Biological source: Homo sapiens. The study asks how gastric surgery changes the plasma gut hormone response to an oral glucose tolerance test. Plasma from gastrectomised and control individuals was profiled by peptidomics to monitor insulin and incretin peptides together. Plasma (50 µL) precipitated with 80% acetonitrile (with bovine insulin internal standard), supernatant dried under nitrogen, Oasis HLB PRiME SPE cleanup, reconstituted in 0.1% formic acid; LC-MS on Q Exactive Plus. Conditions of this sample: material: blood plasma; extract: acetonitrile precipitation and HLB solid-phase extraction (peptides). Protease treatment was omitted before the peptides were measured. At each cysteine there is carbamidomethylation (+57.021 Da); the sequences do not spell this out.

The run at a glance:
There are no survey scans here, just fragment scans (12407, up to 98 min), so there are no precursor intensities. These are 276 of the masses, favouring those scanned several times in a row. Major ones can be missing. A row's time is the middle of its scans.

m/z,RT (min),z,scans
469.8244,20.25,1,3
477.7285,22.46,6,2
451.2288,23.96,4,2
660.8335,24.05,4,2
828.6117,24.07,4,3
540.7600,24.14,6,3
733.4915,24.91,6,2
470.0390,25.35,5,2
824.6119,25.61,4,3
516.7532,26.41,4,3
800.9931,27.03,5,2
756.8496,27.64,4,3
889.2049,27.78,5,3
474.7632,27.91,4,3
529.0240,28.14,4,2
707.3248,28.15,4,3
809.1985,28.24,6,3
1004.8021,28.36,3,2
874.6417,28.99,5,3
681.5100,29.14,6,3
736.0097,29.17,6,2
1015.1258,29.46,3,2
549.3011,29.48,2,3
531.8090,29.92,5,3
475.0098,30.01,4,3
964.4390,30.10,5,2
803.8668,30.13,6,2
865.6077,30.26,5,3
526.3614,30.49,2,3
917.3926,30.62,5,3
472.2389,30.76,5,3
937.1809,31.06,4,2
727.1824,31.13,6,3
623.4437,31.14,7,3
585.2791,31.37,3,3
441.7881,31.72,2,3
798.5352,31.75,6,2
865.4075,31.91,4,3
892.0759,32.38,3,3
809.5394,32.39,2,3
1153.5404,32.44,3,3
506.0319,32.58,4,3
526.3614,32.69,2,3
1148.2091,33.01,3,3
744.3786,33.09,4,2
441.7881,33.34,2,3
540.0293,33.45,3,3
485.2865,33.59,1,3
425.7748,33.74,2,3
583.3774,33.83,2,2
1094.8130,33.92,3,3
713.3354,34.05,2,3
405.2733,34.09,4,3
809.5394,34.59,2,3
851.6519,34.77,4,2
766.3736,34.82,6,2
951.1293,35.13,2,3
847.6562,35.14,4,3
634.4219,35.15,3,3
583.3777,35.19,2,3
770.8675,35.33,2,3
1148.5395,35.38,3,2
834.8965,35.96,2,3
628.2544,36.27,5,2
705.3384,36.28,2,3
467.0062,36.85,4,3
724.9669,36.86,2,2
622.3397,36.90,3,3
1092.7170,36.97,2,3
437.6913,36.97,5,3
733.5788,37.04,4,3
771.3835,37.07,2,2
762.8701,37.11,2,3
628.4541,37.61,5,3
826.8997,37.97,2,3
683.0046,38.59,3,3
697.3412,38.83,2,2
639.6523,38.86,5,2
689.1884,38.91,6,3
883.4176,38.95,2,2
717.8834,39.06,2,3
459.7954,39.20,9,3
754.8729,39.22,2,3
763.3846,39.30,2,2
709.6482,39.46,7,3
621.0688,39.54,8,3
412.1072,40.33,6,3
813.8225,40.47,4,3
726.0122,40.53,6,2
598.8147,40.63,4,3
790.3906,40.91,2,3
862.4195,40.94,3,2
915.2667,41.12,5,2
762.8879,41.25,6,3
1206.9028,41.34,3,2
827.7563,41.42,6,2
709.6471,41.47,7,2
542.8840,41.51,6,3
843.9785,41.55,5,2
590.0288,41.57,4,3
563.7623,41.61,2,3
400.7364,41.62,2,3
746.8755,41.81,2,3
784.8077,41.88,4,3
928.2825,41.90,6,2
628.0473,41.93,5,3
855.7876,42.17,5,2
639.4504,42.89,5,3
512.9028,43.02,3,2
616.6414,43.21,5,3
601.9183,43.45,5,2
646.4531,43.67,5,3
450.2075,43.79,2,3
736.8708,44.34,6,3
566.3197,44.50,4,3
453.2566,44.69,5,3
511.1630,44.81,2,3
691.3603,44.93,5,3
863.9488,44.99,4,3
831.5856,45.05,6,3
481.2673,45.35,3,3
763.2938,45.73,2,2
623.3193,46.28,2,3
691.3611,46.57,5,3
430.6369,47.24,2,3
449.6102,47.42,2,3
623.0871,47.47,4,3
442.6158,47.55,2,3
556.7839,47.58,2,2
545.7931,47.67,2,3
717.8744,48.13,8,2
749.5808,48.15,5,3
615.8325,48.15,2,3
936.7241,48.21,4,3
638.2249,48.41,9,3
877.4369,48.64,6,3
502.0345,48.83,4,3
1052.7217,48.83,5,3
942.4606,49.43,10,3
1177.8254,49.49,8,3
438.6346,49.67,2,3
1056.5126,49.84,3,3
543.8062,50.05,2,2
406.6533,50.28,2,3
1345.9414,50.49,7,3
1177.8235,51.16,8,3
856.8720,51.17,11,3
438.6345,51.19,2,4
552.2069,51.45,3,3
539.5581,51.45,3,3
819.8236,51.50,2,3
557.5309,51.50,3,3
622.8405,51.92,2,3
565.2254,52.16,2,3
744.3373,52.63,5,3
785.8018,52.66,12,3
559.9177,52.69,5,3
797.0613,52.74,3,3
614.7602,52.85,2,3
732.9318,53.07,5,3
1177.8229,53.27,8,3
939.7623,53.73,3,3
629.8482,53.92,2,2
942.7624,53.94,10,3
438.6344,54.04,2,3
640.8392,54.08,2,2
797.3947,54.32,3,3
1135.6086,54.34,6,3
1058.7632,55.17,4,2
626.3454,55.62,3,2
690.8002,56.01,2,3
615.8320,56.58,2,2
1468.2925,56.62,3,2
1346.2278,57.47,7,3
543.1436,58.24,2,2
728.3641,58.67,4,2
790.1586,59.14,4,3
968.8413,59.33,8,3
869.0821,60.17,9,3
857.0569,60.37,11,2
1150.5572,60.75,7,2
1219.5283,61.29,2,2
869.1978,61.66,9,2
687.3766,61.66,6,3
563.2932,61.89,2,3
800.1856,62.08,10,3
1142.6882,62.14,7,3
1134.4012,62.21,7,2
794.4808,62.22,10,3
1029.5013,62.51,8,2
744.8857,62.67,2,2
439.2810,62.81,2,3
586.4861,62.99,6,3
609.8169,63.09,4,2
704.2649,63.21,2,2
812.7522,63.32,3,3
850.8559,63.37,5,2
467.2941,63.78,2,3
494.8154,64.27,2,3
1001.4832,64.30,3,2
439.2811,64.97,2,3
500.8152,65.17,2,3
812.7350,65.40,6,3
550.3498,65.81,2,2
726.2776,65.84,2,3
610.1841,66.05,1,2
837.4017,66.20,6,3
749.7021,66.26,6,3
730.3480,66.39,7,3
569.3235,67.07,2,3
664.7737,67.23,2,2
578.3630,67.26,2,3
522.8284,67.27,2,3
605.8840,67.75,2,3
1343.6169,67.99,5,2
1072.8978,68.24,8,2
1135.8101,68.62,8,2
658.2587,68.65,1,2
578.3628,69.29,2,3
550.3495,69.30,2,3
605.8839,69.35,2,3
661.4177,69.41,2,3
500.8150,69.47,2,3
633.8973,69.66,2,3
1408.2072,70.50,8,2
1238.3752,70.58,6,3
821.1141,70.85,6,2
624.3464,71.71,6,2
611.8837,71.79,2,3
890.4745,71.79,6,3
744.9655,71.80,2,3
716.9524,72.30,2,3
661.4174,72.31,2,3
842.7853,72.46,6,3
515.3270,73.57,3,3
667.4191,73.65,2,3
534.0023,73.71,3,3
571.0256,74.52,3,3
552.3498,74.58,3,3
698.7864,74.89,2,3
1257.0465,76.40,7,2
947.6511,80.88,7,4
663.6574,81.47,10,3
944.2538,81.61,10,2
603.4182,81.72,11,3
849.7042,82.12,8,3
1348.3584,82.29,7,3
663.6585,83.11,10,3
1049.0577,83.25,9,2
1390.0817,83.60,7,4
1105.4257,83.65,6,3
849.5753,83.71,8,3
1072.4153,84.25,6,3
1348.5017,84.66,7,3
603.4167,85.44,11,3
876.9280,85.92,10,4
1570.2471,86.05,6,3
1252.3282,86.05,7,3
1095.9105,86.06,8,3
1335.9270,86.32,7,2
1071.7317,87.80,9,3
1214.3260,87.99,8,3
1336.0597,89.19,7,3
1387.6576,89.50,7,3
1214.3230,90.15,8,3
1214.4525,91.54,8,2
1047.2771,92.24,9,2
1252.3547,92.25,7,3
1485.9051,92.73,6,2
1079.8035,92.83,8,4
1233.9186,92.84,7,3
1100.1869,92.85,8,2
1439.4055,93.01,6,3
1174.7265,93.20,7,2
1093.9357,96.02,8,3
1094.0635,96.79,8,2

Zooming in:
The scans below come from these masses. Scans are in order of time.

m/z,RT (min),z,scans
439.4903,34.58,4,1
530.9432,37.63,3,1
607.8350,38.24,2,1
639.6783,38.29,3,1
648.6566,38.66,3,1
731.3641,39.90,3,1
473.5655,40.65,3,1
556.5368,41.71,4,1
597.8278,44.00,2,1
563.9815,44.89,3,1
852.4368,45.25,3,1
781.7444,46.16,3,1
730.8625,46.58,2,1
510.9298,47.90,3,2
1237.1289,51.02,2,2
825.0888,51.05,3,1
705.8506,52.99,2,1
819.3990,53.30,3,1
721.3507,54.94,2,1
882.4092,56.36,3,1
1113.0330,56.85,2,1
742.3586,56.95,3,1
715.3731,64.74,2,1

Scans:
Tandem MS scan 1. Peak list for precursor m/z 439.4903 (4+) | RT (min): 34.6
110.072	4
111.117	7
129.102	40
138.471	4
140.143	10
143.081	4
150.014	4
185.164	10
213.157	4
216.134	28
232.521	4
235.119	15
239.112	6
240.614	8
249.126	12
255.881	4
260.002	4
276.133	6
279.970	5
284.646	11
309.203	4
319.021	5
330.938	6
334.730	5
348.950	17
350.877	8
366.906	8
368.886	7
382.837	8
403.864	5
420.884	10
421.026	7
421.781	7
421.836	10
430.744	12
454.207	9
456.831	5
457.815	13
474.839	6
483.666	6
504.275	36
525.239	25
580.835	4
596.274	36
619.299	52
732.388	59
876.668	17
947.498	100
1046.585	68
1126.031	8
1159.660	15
Annotation:
immonium H 110.072
internal-AA 143.081
internal-IV-CO 185.164
internal-IV 213.157
internal-SK 216.134
internal-TH 239.112
y7(2+) 430.744
b4 454.207
y4 504.275
b5 525.239
b6 596.274
y5 619.299
y6 732.388
y8 947.498
y9 1046.585
y10 1159.660
Top candidate: STHQAAIVSKIDSRLE, 0.99

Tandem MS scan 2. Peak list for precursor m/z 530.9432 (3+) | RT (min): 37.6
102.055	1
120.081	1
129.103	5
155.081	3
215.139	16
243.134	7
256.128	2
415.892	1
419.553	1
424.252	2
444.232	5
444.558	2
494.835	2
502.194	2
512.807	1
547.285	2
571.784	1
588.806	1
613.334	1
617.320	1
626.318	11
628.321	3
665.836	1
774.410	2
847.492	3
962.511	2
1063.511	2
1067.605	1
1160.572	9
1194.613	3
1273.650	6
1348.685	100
Annotation:
immonium E 102.055
internal-PG 155.081
a2 215.139
b2 243.134
internal-PGT 256.128
y8(2+) 424.252
internal-PGTMD 502.194
y10(2+) 547.285
y11-H2O(2+) 588.806
y12-H2O(2+) 617.320
y12(2+) 626.318
y13-H2O(2+) 665.836
y8 847.492
y9 962.511
y11 1194.613
y13 1348.685
Top candidate: LEPGTMDSIRSSKLG, 0.90

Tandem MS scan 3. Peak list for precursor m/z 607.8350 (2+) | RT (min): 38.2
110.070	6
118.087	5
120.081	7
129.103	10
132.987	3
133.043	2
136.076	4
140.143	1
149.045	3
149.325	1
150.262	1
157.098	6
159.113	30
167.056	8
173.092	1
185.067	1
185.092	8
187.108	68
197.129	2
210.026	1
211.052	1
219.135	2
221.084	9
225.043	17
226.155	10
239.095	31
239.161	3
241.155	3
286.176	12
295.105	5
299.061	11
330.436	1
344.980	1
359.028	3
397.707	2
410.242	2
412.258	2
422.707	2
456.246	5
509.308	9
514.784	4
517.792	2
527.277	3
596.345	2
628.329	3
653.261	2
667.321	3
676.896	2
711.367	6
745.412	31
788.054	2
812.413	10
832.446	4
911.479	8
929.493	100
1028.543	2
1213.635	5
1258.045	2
Annotation:
y1 118.087
internal-PS-CO 157.098
a2 159.113
internal-PS 185.092
b2 187.108
internal-VP 197.129
y2 219.135
internal-PK 226.155
b3 286.176
internal-PSPK 410.242
internal-SPKV 412.258
y9-H2O(2+) 456.246
internal-PSPKV 509.308
y10(2+) 514.784
internal-PSPKVS 596.345
internal-PKVSDT 628.329
y7 745.412
y8 832.446
y9-H2O 911.479
y9 929.493
Top candidate: SVVPSPKVSDTV, 0.99

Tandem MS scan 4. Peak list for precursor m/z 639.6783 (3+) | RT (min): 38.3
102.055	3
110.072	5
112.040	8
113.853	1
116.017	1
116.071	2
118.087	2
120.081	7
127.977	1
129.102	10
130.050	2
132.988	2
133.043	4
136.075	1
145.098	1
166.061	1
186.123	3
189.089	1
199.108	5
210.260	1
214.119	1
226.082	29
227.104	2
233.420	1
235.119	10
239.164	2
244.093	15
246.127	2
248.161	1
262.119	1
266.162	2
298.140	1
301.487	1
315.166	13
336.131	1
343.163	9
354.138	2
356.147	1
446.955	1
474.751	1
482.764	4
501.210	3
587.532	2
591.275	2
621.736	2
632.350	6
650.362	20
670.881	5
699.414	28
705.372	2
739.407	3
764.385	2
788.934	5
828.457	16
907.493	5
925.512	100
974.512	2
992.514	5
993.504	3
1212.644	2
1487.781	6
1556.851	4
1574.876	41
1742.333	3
Annotation:
a1 102.055
immonium H 110.072
y1 118.087
b1 130.050
internal-NV-CO 186.123
internal-PE-CO 199.108
internal-NV 214.119
b2-H2O 226.082
internal-PE 227.104
internal-PH 235.119
b2 244.093
internal-HK 266.162
a3 315.166
b3 343.163
internal-PHKSSL 650.362
y13(2+) 670.881
y7 699.414
b6 705.372
y14(2+) 739.407
y8 828.457
y9-H2O 907.493
y9 925.512
b9-H2O 974.512
b9 992.514
y12 1212.644
y15-H2O 1556.851
y15 1574.876
Top candidate: (ac)-SNVPHKSSLPEGIRPGTV, 0.99

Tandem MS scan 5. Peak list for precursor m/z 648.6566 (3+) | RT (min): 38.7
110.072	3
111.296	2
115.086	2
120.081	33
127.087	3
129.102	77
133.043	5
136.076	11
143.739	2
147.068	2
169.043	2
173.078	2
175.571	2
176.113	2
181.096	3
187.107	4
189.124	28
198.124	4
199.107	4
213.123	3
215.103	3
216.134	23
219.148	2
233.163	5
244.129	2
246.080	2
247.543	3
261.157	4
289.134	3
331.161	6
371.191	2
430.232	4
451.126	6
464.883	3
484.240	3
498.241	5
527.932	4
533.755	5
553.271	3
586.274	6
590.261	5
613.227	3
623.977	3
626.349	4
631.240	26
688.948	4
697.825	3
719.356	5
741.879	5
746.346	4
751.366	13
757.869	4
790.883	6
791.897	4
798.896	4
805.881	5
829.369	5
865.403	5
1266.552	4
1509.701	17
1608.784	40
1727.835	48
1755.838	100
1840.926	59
Annotation:
immonium F 120.081
immonium C(cam) 133.043
immonium Y 136.076
internal-DV-CO 187.107
y2 189.124
b2-H2O 198.124
b2-NH3 199.107
internal-DV 215.103
b2 216.134
internal-KD 244.129
internal-CK 289.134
b3 331.161
b4 430.232
b9(2+) 533.755
b5 590.261
b13-H2O(2+) 746.346
y13(2+) 757.869
y14-NH3(2+) 798.896
b13 1509.701
b14 1608.784
a15 1727.835
b15 1755.838
Top candidate: SKDVCKNYAEAKDVFLG, 0.99

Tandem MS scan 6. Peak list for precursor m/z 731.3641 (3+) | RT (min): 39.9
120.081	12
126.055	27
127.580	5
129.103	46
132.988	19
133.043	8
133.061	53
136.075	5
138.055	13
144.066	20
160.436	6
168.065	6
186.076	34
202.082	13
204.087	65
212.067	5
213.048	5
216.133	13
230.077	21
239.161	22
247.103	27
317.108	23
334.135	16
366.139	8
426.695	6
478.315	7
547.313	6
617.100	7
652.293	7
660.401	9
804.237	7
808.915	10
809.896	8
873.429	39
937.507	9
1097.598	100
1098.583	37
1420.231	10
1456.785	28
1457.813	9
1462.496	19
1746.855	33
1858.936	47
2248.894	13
Annotation:
immonium F 120.081
immonium C(cam) 133.043
y1 133.061
b2 216.133
y2-NH3 230.077
y2 247.103
y3-NH3 317.108
y3 334.135
b5 547.313
b6 660.401
b14(2+) 808.915
b15(2+) 873.429
b13 1456.785
b16 1858.936
Top candidate: SKAFLLTPRNQEACELSNN, 0.99

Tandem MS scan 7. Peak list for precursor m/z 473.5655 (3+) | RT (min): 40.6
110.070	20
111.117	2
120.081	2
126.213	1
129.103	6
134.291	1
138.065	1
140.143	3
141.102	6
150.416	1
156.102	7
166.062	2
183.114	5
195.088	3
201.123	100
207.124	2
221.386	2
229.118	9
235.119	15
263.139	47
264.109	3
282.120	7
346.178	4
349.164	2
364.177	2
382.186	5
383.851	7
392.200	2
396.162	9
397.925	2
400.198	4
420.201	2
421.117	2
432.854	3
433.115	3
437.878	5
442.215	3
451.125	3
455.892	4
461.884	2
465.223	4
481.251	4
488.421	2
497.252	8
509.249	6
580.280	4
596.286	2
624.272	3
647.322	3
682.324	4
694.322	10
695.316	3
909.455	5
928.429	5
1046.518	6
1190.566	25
Annotation:
immonium H 110.070
immonium F 120.081
internal-GH 195.088
a2 201.123
internal-PH-CO 207.124
b2 229.118
internal-PH 235.119
y2 263.139
internal-SGH-H2O 264.109
internal-SGH 282.120
internal-NPH 349.164
y3-H2O 382.186
internal-SGHN 396.162
y3 400.198
internal-ANPH 420.201
y4 497.252
b6 624.272
y6 682.324
y8 909.455
y9 1046.518
y11 1190.566
Top candidate: DLSGHNLANPHPF, 0.99

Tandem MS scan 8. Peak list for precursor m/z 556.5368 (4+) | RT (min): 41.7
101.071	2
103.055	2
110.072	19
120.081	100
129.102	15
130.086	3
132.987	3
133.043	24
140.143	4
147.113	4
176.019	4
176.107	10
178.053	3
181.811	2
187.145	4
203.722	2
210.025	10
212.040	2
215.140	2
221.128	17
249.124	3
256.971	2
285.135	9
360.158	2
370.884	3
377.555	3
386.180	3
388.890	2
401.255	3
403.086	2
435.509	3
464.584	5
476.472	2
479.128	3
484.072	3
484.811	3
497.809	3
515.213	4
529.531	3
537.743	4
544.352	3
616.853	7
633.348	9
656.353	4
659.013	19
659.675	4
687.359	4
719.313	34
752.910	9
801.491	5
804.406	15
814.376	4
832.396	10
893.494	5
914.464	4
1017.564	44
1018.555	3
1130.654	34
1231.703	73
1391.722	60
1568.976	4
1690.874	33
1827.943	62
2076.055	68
Annotation:
immonium Q 101.071
immonium H 110.072
immonium F 120.081
y1-H2O 129.102
y1-NH3 130.086
immonium C(cam) 133.043
y1 147.113
internal-TL-CO 187.145
internal-TL 215.140
a2 221.128
b2 249.124
internal-FH 285.135
b6(2+) 360.158
y9(3+) 377.555
internal-TFH 386.180
y6(2+) 401.255
y11(3+) 464.584
y4 544.352
y16(3+) 659.013
y11-H2O(2+) 687.359
b6 719.313
y12(2+) 752.910
y6 801.491
a7 804.406
b7-H2O 814.376
b7 832.396
y15(2+) 914.464
y8 1017.564
y9 1130.654
y10 1231.703
y11 1391.722
y14 1690.874
y15 1827.943
y17 2076.055
Top candidate: FTFHADICTLSEKERQIK, 0.99

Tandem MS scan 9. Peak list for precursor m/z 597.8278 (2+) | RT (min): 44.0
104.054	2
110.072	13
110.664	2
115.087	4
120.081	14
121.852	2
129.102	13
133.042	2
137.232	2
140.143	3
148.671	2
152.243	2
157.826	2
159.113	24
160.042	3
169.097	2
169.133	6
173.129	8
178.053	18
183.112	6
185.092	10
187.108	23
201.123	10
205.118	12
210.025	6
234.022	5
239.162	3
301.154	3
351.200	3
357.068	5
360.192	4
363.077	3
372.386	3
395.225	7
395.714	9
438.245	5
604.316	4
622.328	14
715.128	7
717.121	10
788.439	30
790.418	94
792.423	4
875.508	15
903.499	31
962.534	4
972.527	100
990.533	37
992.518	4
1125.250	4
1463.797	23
Annotation:
internal-AP 169.097
internal-IS-CO 173.129
internal-IS-H2O 183.112
b2 185.092
y2-H2O 187.108
internal-IS 201.123
y2 205.118
b7(2+) 360.192
b8(2+) 395.714
b4 438.245
b6-H2O 604.316
b6 622.328
b8 790.418
a9 875.508
b9 903.499
a10 962.534
b10-H2O 972.527
b10 990.533
Top candidate: (ac)-AAPRPSPAISVS, 0.99

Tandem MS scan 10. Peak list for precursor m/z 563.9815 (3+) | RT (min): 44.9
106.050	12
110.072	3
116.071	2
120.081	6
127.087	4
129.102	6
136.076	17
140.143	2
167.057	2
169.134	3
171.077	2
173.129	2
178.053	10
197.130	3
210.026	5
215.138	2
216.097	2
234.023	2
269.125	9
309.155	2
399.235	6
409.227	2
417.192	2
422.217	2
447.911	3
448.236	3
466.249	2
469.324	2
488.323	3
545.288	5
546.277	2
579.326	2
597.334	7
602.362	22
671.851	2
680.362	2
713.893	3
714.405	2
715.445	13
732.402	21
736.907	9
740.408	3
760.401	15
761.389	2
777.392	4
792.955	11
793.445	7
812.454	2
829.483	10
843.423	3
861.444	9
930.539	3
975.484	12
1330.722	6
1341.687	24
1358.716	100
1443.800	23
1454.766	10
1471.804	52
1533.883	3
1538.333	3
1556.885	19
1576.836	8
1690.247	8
Annotation:
y1 106.050
immonium Y 136.076
a2 215.138
internal-TN 216.097
b3 399.235
b7-H2O(2+) 422.217
y4 488.323
b5-H2O 579.326
b5 597.334
y5 602.362
y6 715.445
a6 732.402
b6 760.401
b13(2+) 792.955
y7-NH3 812.454
y7 829.483
b7-H2O 843.423
b7 861.444
y8 930.539
b8 975.484
a11 1330.722
b11-NH3 1341.687
b11 1358.716
a12 1443.800
b12-NH3 1454.766
b12 1471.804
y13 1576.836
Top candidate: IERPTYTNLNRLIS, 0.99

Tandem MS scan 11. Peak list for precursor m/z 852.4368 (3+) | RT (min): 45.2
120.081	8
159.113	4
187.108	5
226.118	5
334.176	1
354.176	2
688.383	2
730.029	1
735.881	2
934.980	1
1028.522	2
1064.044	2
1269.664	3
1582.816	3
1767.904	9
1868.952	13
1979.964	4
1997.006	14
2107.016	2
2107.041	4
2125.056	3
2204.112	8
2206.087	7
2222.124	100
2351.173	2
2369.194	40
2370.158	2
Annotation:
immonium F 120.081
a2 159.113
b2 187.108
internal-PQ 226.118
b3 334.176
internal-PQQ 354.176
y7 688.383
y18(2+) 934.980
y10 1028.522
y12 1269.664
y15 1582.816
y17 1767.904
y18 1868.952
y19-NH3 1979.964
y19 1997.006
y20-H2O 2107.041
y20 2125.056
y21-H2O 2204.112
b21-NH3 2206.087
y21 2222.124
y22-H2O 2351.173
y22 2369.194
Top candidate: SVFPQQTGQLAELQPQDRAGARAS, 0.90

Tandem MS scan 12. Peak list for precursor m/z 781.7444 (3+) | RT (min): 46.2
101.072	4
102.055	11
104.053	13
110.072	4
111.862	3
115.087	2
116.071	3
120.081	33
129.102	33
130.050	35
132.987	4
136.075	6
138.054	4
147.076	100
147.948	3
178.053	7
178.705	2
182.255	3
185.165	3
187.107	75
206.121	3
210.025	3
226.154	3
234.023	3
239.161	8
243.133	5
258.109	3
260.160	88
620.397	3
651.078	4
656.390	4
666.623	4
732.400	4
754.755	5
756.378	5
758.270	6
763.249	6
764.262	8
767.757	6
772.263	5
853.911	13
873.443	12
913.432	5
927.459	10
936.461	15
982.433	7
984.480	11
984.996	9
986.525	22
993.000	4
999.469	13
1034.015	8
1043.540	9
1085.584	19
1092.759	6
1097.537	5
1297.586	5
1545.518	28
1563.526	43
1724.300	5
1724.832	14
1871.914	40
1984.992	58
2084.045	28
Annotation:
a1 101.072
immonium E 102.055
immonium F 120.081
y1-NH3 130.050
y1 147.076
internal-PK 226.154
y2-NH3 243.133
b2 258.109
y2 260.160
b6 756.378
b15-H2O(2+) 853.911
b16-H2O(2+) 927.459
b16(2+) 936.461
b8-NH3 982.433
b17-NH3(2+) 984.480
b17(2+) 993.000
b8 999.469
b18-NH3(2+) 1034.015
b15 1724.832
b16 1871.914
b17 1984.992
b18 2084.045
Top candidate: QEKQELNEPPKQSTSFLVLQ, 0.90

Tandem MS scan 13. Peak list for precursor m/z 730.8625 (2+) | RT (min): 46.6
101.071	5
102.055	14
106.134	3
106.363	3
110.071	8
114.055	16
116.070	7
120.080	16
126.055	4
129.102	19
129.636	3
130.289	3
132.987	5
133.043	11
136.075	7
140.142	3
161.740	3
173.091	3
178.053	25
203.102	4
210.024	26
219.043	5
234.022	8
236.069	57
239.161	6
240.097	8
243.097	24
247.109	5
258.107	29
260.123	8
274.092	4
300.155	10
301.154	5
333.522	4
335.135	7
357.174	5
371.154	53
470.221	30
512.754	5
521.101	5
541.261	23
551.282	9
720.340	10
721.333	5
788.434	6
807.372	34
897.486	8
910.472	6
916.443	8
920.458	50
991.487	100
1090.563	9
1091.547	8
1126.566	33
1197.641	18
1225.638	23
Annotation:
immonium Q 101.071
immonium E 102.055
b1 114.055
immonium C(cam) 133.043
y2 236.069
internal-EQ-H2O 240.097
b2 243.097
internal-EQ 258.107
y3 335.135
internal-EQV 357.174
b3 371.154
b4 470.221
b5 541.261
y6 720.340
y7 807.372
b8 897.486
y8 920.458
y9 991.487
y10 1090.563
b10 1126.566
b11 1225.638
Top candidate: (ac)-AEQVALSRTQVCG, 0.99

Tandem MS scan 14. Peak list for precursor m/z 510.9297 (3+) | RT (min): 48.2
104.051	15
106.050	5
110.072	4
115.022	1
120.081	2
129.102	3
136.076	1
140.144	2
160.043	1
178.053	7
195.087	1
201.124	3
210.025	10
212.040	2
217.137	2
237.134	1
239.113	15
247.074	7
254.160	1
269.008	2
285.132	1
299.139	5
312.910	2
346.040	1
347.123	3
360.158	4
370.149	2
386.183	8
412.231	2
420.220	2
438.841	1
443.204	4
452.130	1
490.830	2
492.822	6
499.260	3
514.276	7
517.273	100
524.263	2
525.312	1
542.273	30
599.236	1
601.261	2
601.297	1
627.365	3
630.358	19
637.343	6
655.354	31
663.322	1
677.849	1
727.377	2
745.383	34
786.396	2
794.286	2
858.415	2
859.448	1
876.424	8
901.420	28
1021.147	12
Annotation:
immonium M 104.051
y1 106.050
immonium H 110.072
immonium F 120.081
b2 239.113
internal-MD 247.074
internal-PR 254.160
internal-HF 285.132
internal-LMD 360.158
b3 386.183
internal-PRSA 412.231
y4 420.220
b4 443.204
y5-H2O 499.260
a5 514.276
y5 517.273
b5-H2O 524.263
b5 542.273
a6 627.365
y6 630.358
b6-H2O 637.343
b6 655.354
b12(2+) 677.849
y7-H2O 727.377
y7 745.383
b7 786.396
y8-H2O 858.415
y8 876.424
b8 901.420
Top candidate: THFGVLMDLPRSAS, 0.99

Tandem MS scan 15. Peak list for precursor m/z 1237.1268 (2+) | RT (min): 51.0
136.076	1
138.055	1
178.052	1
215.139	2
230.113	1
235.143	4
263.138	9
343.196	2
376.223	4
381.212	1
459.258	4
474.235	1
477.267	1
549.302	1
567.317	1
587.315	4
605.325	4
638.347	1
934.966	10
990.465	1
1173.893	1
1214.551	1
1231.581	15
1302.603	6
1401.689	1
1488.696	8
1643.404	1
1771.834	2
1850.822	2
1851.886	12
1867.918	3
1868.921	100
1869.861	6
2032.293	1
Annotation:
immonium Y 136.076
internal-LT 215.139
internal-TQ 230.113
a2 235.143
b2 263.138
internal-LTQ 343.196
b3 376.223
internal-PPSV 381.212
b4-H2O 459.258
b4 477.267
b5-H2O 587.315
b5 605.325
y19(2+) 934.966
y20-NH3(2+) 990.465
y12-NH3 1214.551
y12 1231.581
y13 1302.603
y14 1401.689
y15 1488.696
y19-NH3 1851.886
y19 1868.921
Top candidate: YVLTQPPSVSVAPGQTARITCGGN, 0.90

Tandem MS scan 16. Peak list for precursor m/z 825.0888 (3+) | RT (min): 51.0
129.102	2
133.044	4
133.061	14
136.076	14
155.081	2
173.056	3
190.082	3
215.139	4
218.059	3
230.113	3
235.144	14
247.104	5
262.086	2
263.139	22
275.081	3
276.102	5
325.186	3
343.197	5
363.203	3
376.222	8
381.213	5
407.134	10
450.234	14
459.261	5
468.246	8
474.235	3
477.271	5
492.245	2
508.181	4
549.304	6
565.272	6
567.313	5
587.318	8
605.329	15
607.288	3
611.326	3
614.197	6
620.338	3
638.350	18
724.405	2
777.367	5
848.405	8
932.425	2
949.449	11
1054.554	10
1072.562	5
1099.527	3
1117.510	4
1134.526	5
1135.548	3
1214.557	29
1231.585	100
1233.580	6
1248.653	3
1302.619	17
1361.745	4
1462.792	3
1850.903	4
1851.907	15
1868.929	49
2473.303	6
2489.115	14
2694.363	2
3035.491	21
Same neutral mass as scan 15, at another charge and at about the same time. The peaks in common include that scan's b2, b3, b4, b5, y12, y13 and y19.
Annotation:
immonium C(cam) 133.044
y1 133.061
immonium Y 136.076
internal-PG 155.081
y2-NH3 173.056
y2 190.082
internal-LT 215.139
internal-CG 218.059
internal-TQ 230.113
a2 235.144
y3 247.104
internal-TC 262.086
b2 263.139
internal-CGG 275.081
internal-VAPG 325.186
internal-LTQ 343.197
b3 376.222
internal-PPSV 381.213
y4 407.134
b4-H2O 459.261
internal-PPSVS 468.246
b4 477.271
y5 508.181
internal-PPSVSV 567.313
b5-H2O 587.318
b5 605.329
y12-H2O(2+) 607.288
internal-PGQTAR 611.326
y7 777.367
y8 848.405
y9-NH3 932.425
y9 949.449
b10-H2O 1054.554
b10 1072.562
y11-NH3 1117.510
y11 1134.526
y12-NH3 1214.557
y12 1231.585
y13 1302.619
y19-H2O 1850.903
y19-NH3 1851.907
y19 1868.929
Top candidate: YVLTQPPSVSVAPGQTARITCGGN, 0.99

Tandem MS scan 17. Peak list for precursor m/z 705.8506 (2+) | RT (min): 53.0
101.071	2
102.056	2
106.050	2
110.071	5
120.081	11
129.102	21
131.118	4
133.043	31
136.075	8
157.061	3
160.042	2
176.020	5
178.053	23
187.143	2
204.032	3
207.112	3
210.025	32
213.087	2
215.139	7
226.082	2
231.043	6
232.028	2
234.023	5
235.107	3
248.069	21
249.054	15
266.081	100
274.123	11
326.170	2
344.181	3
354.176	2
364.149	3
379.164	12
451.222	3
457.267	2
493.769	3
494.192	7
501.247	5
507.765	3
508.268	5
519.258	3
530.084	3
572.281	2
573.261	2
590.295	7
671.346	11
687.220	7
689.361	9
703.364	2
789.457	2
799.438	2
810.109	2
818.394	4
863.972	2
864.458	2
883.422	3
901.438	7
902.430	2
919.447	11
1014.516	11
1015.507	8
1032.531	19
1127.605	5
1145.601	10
Annotation:
a1 102.056
y1 106.050
immonium F 120.081
immonium C(cam) 133.043
internal-TL-CO 187.143
internal-TL 215.139
b2-H2O 226.082
y2-H2O 248.069
y2 266.081
internal-IC 274.123
internal-ETL-H2O 326.170
internal-ETL 344.181
b3-H2O 354.176
y3 379.164
b8-H2O(2+) 451.222
internal-ETLI 457.267
b4-H2O 501.247
b9-H2O(2+) 507.765
b9-NH3(2+) 508.268
b4 519.258
b5-H2O 572.281
b5-NH3 573.261
b5 590.295
b6-H2O 671.346
b6 689.361
b7 818.394
b8-H2O 901.438
b8-NH3 902.430
b8 919.447
b9-H2O 1014.516
b9-NH3 1015.507
b9 1032.531
b10-H2O 1127.605
b10 1145.601
Top candidate: ENKFAVETLICS, 0.99

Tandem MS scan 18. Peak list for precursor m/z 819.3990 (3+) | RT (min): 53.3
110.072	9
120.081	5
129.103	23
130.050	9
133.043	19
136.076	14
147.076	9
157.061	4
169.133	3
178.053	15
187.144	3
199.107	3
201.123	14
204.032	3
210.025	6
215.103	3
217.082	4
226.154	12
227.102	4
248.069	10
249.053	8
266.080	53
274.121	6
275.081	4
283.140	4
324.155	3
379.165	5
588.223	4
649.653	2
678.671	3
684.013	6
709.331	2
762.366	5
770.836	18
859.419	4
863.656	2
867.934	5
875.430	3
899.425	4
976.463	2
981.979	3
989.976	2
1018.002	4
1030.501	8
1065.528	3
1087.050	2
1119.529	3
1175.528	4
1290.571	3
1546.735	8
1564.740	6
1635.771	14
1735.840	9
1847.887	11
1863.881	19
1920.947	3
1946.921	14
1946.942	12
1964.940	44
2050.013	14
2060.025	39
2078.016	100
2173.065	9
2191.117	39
Against scan 17, this peptide measures about 1045.49 Da heavier. The peaks in common include scan 17's y2 and y3. Moved by the same mass: that scan's b4 to 1564.740 (b12 here), b5 to 1635.771 (b13 here), b7 to 1863.881 (b15 here), b8 to 1964.940 (b16 here), b9 to 2078.016 (b17 here).
Annotation:
immonium H 110.072
immonium F 120.081
immonium C(cam) 133.043
y2-H2O 248.069
y2 266.080
internal-IC 274.121
b2 275.081
y3 379.165
b11(2+) 709.331
b6 762.366
b14-NH3(2+) 859.419
b14(2+) 867.934
b7 899.425
y17(2+) 1018.002
b17-H2O(2+) 1030.501
b18-H2O(2+) 1087.050
b9 1175.528
b12-H2O 1546.735
b12 1564.740
b13 1635.771
b15 1863.881
b16-H2O 1946.942
b16 1964.940
a17 2050.013
b17-H2O 2060.025
b17 2078.016
b18-H2O 2173.065
b18 2191.117
Top candidate: NCFAIRHFENKFAVETLICS, 0.99

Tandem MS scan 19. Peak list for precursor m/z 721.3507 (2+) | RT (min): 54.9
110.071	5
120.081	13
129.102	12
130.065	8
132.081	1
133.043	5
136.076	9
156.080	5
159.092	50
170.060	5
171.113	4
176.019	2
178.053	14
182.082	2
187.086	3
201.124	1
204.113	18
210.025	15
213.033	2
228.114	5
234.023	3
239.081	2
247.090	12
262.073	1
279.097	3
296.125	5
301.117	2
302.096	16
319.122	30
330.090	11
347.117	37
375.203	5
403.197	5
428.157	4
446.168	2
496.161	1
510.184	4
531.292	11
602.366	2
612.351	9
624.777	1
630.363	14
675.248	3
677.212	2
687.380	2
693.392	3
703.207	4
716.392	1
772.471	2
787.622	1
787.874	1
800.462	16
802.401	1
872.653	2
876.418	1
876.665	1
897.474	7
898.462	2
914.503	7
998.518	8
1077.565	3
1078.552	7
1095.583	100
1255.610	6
Annotation:
immonium F 120.081
immonium C(cam) 133.043
immonium Y 136.076
immonium W 159.092
internal-GI 171.113
y1 182.082
y2-NH3 279.097
y2 296.125
a2 319.122
b2 347.117
internal-PTGF 403.197
internal-PTGFK 531.292
internal-PTGFKV 630.363
y6 693.392
y8 897.474
y9 998.518
y10-H2O 1077.565
y10-NH3 1078.552
y10 1095.583
y11 1255.610
Top candidate: WCPTGFKVGINY, 0.99

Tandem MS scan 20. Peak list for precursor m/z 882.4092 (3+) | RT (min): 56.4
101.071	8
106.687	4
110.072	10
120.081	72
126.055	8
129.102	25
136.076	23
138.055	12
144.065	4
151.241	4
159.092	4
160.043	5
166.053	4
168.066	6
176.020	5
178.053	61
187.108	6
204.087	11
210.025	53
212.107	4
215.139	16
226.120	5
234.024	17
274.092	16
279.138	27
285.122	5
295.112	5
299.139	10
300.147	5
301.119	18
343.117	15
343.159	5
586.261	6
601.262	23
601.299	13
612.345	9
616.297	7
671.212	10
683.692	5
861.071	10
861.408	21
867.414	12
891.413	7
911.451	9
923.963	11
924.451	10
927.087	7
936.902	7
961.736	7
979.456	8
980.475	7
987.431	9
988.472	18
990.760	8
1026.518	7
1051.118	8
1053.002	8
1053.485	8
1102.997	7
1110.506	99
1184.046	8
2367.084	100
Annotation:
immonium Q 101.071
immonium H 110.072
immonium F 120.081
y2-CH4SO 215.139
y2 279.138
internal-FM(ox) 295.112
b5 612.345
prec-CH4SO(3+) 861.071
prec-CH4SO(3+) iso1 861.408
b16(2+) 867.414
b8 911.451
b17(2+) 923.963
b18-H2O(2+) 979.456
b9-H2O 980.475
b18(2+) 988.472
b19(2+) 1053.002
b20(2+) 1110.506
b21(2+) 1184.046
b21 2367.084
Top candidate: LDRNLPSDSQDLGQHGLEEDFM(ox)L, 0.90

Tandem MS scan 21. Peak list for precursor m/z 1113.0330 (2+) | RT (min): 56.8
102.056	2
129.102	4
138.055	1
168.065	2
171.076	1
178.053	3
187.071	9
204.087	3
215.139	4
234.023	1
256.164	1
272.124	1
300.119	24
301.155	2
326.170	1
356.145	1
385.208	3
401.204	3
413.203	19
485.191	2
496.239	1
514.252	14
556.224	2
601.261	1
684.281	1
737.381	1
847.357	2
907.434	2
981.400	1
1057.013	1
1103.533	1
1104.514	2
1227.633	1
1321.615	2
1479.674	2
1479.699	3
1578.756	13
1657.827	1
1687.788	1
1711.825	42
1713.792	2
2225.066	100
Annotation:
immonium E 102.056
b2 171.076
a3 272.124
b3 300.119
internal-PEE 356.145
a4 385.208
internal-GELT 401.204
b4 413.203
internal-PEEE 485.191
b5-H2O 496.239
b5 514.252
internal-PEEEA 556.224
internal-PEEEAQ 684.281
y7 737.381
prec-NH3(2+) 1104.514
y11 1227.633
y15 1711.825
prec 2225.066
Top candidate: (ac)-AGELTPEEEAQYKKAFSAVD, 0.90

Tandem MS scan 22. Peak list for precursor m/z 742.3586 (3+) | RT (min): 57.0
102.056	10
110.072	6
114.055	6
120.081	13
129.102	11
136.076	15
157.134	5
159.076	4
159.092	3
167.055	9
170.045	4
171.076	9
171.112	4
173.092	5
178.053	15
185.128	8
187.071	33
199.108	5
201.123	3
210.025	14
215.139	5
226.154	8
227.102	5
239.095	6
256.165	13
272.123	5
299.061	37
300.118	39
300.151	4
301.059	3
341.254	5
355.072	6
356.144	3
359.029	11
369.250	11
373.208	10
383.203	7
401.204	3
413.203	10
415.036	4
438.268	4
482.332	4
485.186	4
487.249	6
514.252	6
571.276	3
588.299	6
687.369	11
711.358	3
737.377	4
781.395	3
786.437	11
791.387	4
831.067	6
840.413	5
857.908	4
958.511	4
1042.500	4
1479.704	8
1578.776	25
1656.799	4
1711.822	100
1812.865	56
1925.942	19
The same neutral mass as scan 21, in a different charge state and at about the same time. Shared peaks include that scan's b2, b3, b4, b5, y7 and y15.
Annotation:
immonium E 102.056
b1 114.055
immonium F 120.081
immonium Y 136.076
internal-SA 159.076
b2 171.076
internal-AV 171.112
internal-GE 187.071
internal-TP 199.108
internal-LT 215.139
internal-PE 227.102
a3 272.123
b3 300.118
internal-PEE 356.144
internal-GELT 401.204
b4 413.203
internal-PEEE 485.186
b5 514.252
y7 737.377
y15 1711.822
y16 1812.865
y17 1925.942
Top candidate: (ac)-AGELTPEEEAQYKKAFSAVD, 0.90

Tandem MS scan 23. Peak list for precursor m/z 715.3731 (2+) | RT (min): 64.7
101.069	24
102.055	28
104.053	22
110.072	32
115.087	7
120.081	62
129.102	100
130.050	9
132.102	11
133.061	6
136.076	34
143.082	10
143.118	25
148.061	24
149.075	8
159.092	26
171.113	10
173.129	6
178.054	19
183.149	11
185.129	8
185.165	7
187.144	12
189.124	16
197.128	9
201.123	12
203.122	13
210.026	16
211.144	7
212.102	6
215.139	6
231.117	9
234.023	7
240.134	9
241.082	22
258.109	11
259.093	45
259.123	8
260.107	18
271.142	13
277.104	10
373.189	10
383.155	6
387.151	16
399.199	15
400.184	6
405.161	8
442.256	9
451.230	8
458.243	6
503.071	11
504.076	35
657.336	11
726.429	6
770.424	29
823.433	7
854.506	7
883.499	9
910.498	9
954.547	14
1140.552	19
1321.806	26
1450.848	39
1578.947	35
Annotation:
immonium E 102.055
immonium M 104.053
y1-H2O 130.050
y1 148.061
a2 203.122
b2 231.117
y2-H2O 259.093
internal-AAQ 271.142
y2 277.104
y3-H2O 387.151
internal-AAQE 400.184
y3 405.161
b5 458.243
b7 657.336
b8 770.424
b9 883.499
b10 954.547
Top candidate: MVGGIAQIIAAQEE, 0.99

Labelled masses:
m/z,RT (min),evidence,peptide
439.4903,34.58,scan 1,STHQAAIVSKIDSRLE
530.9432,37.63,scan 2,LEPGTMDSIRSSKLG
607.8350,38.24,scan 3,SVVPSPKVSDTV
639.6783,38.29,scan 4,(ac)-SNVPHKSSLPEGIRPGTV
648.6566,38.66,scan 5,SKDVCKNYAEAKDVFLG
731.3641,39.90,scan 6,SKAFLLTPRNQEACELSNN
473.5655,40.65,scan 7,DLSGHNLANPHPF
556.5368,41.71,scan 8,FTFHADICTLSEKERQIK
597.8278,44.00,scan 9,(ac)-AAPRPSPAISVS
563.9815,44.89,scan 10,IERPTYTNLNRLIS
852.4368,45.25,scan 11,SVFPQQTGQLAELQPQDRAGARAS
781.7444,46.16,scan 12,QEKQELNEPPKQSTSFLVLQ
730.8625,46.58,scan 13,(ac)-AEQVALSRTQVCG
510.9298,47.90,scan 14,THFGVLMDLPRSAS
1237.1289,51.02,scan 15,YVLTQPPSVSVAPGQTARITCGGN
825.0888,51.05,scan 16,YVLTQPPSVSVAPGQTARITCGGN
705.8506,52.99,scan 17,ENKFAVETLICS
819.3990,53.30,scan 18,NCFAIRHFENKFAVETLICS
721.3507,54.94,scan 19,WCPTGFKVGINY
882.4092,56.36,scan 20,LDRNLPSDSQDLGQHGLEEDFM(ox)L
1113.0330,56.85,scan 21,(ac)-AGELTPEEEAQYKKAFSAVD
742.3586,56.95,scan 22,(ac)-AGELTPEEEAQYKKAFSAVD
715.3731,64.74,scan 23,MVGGIAQIIAAQEE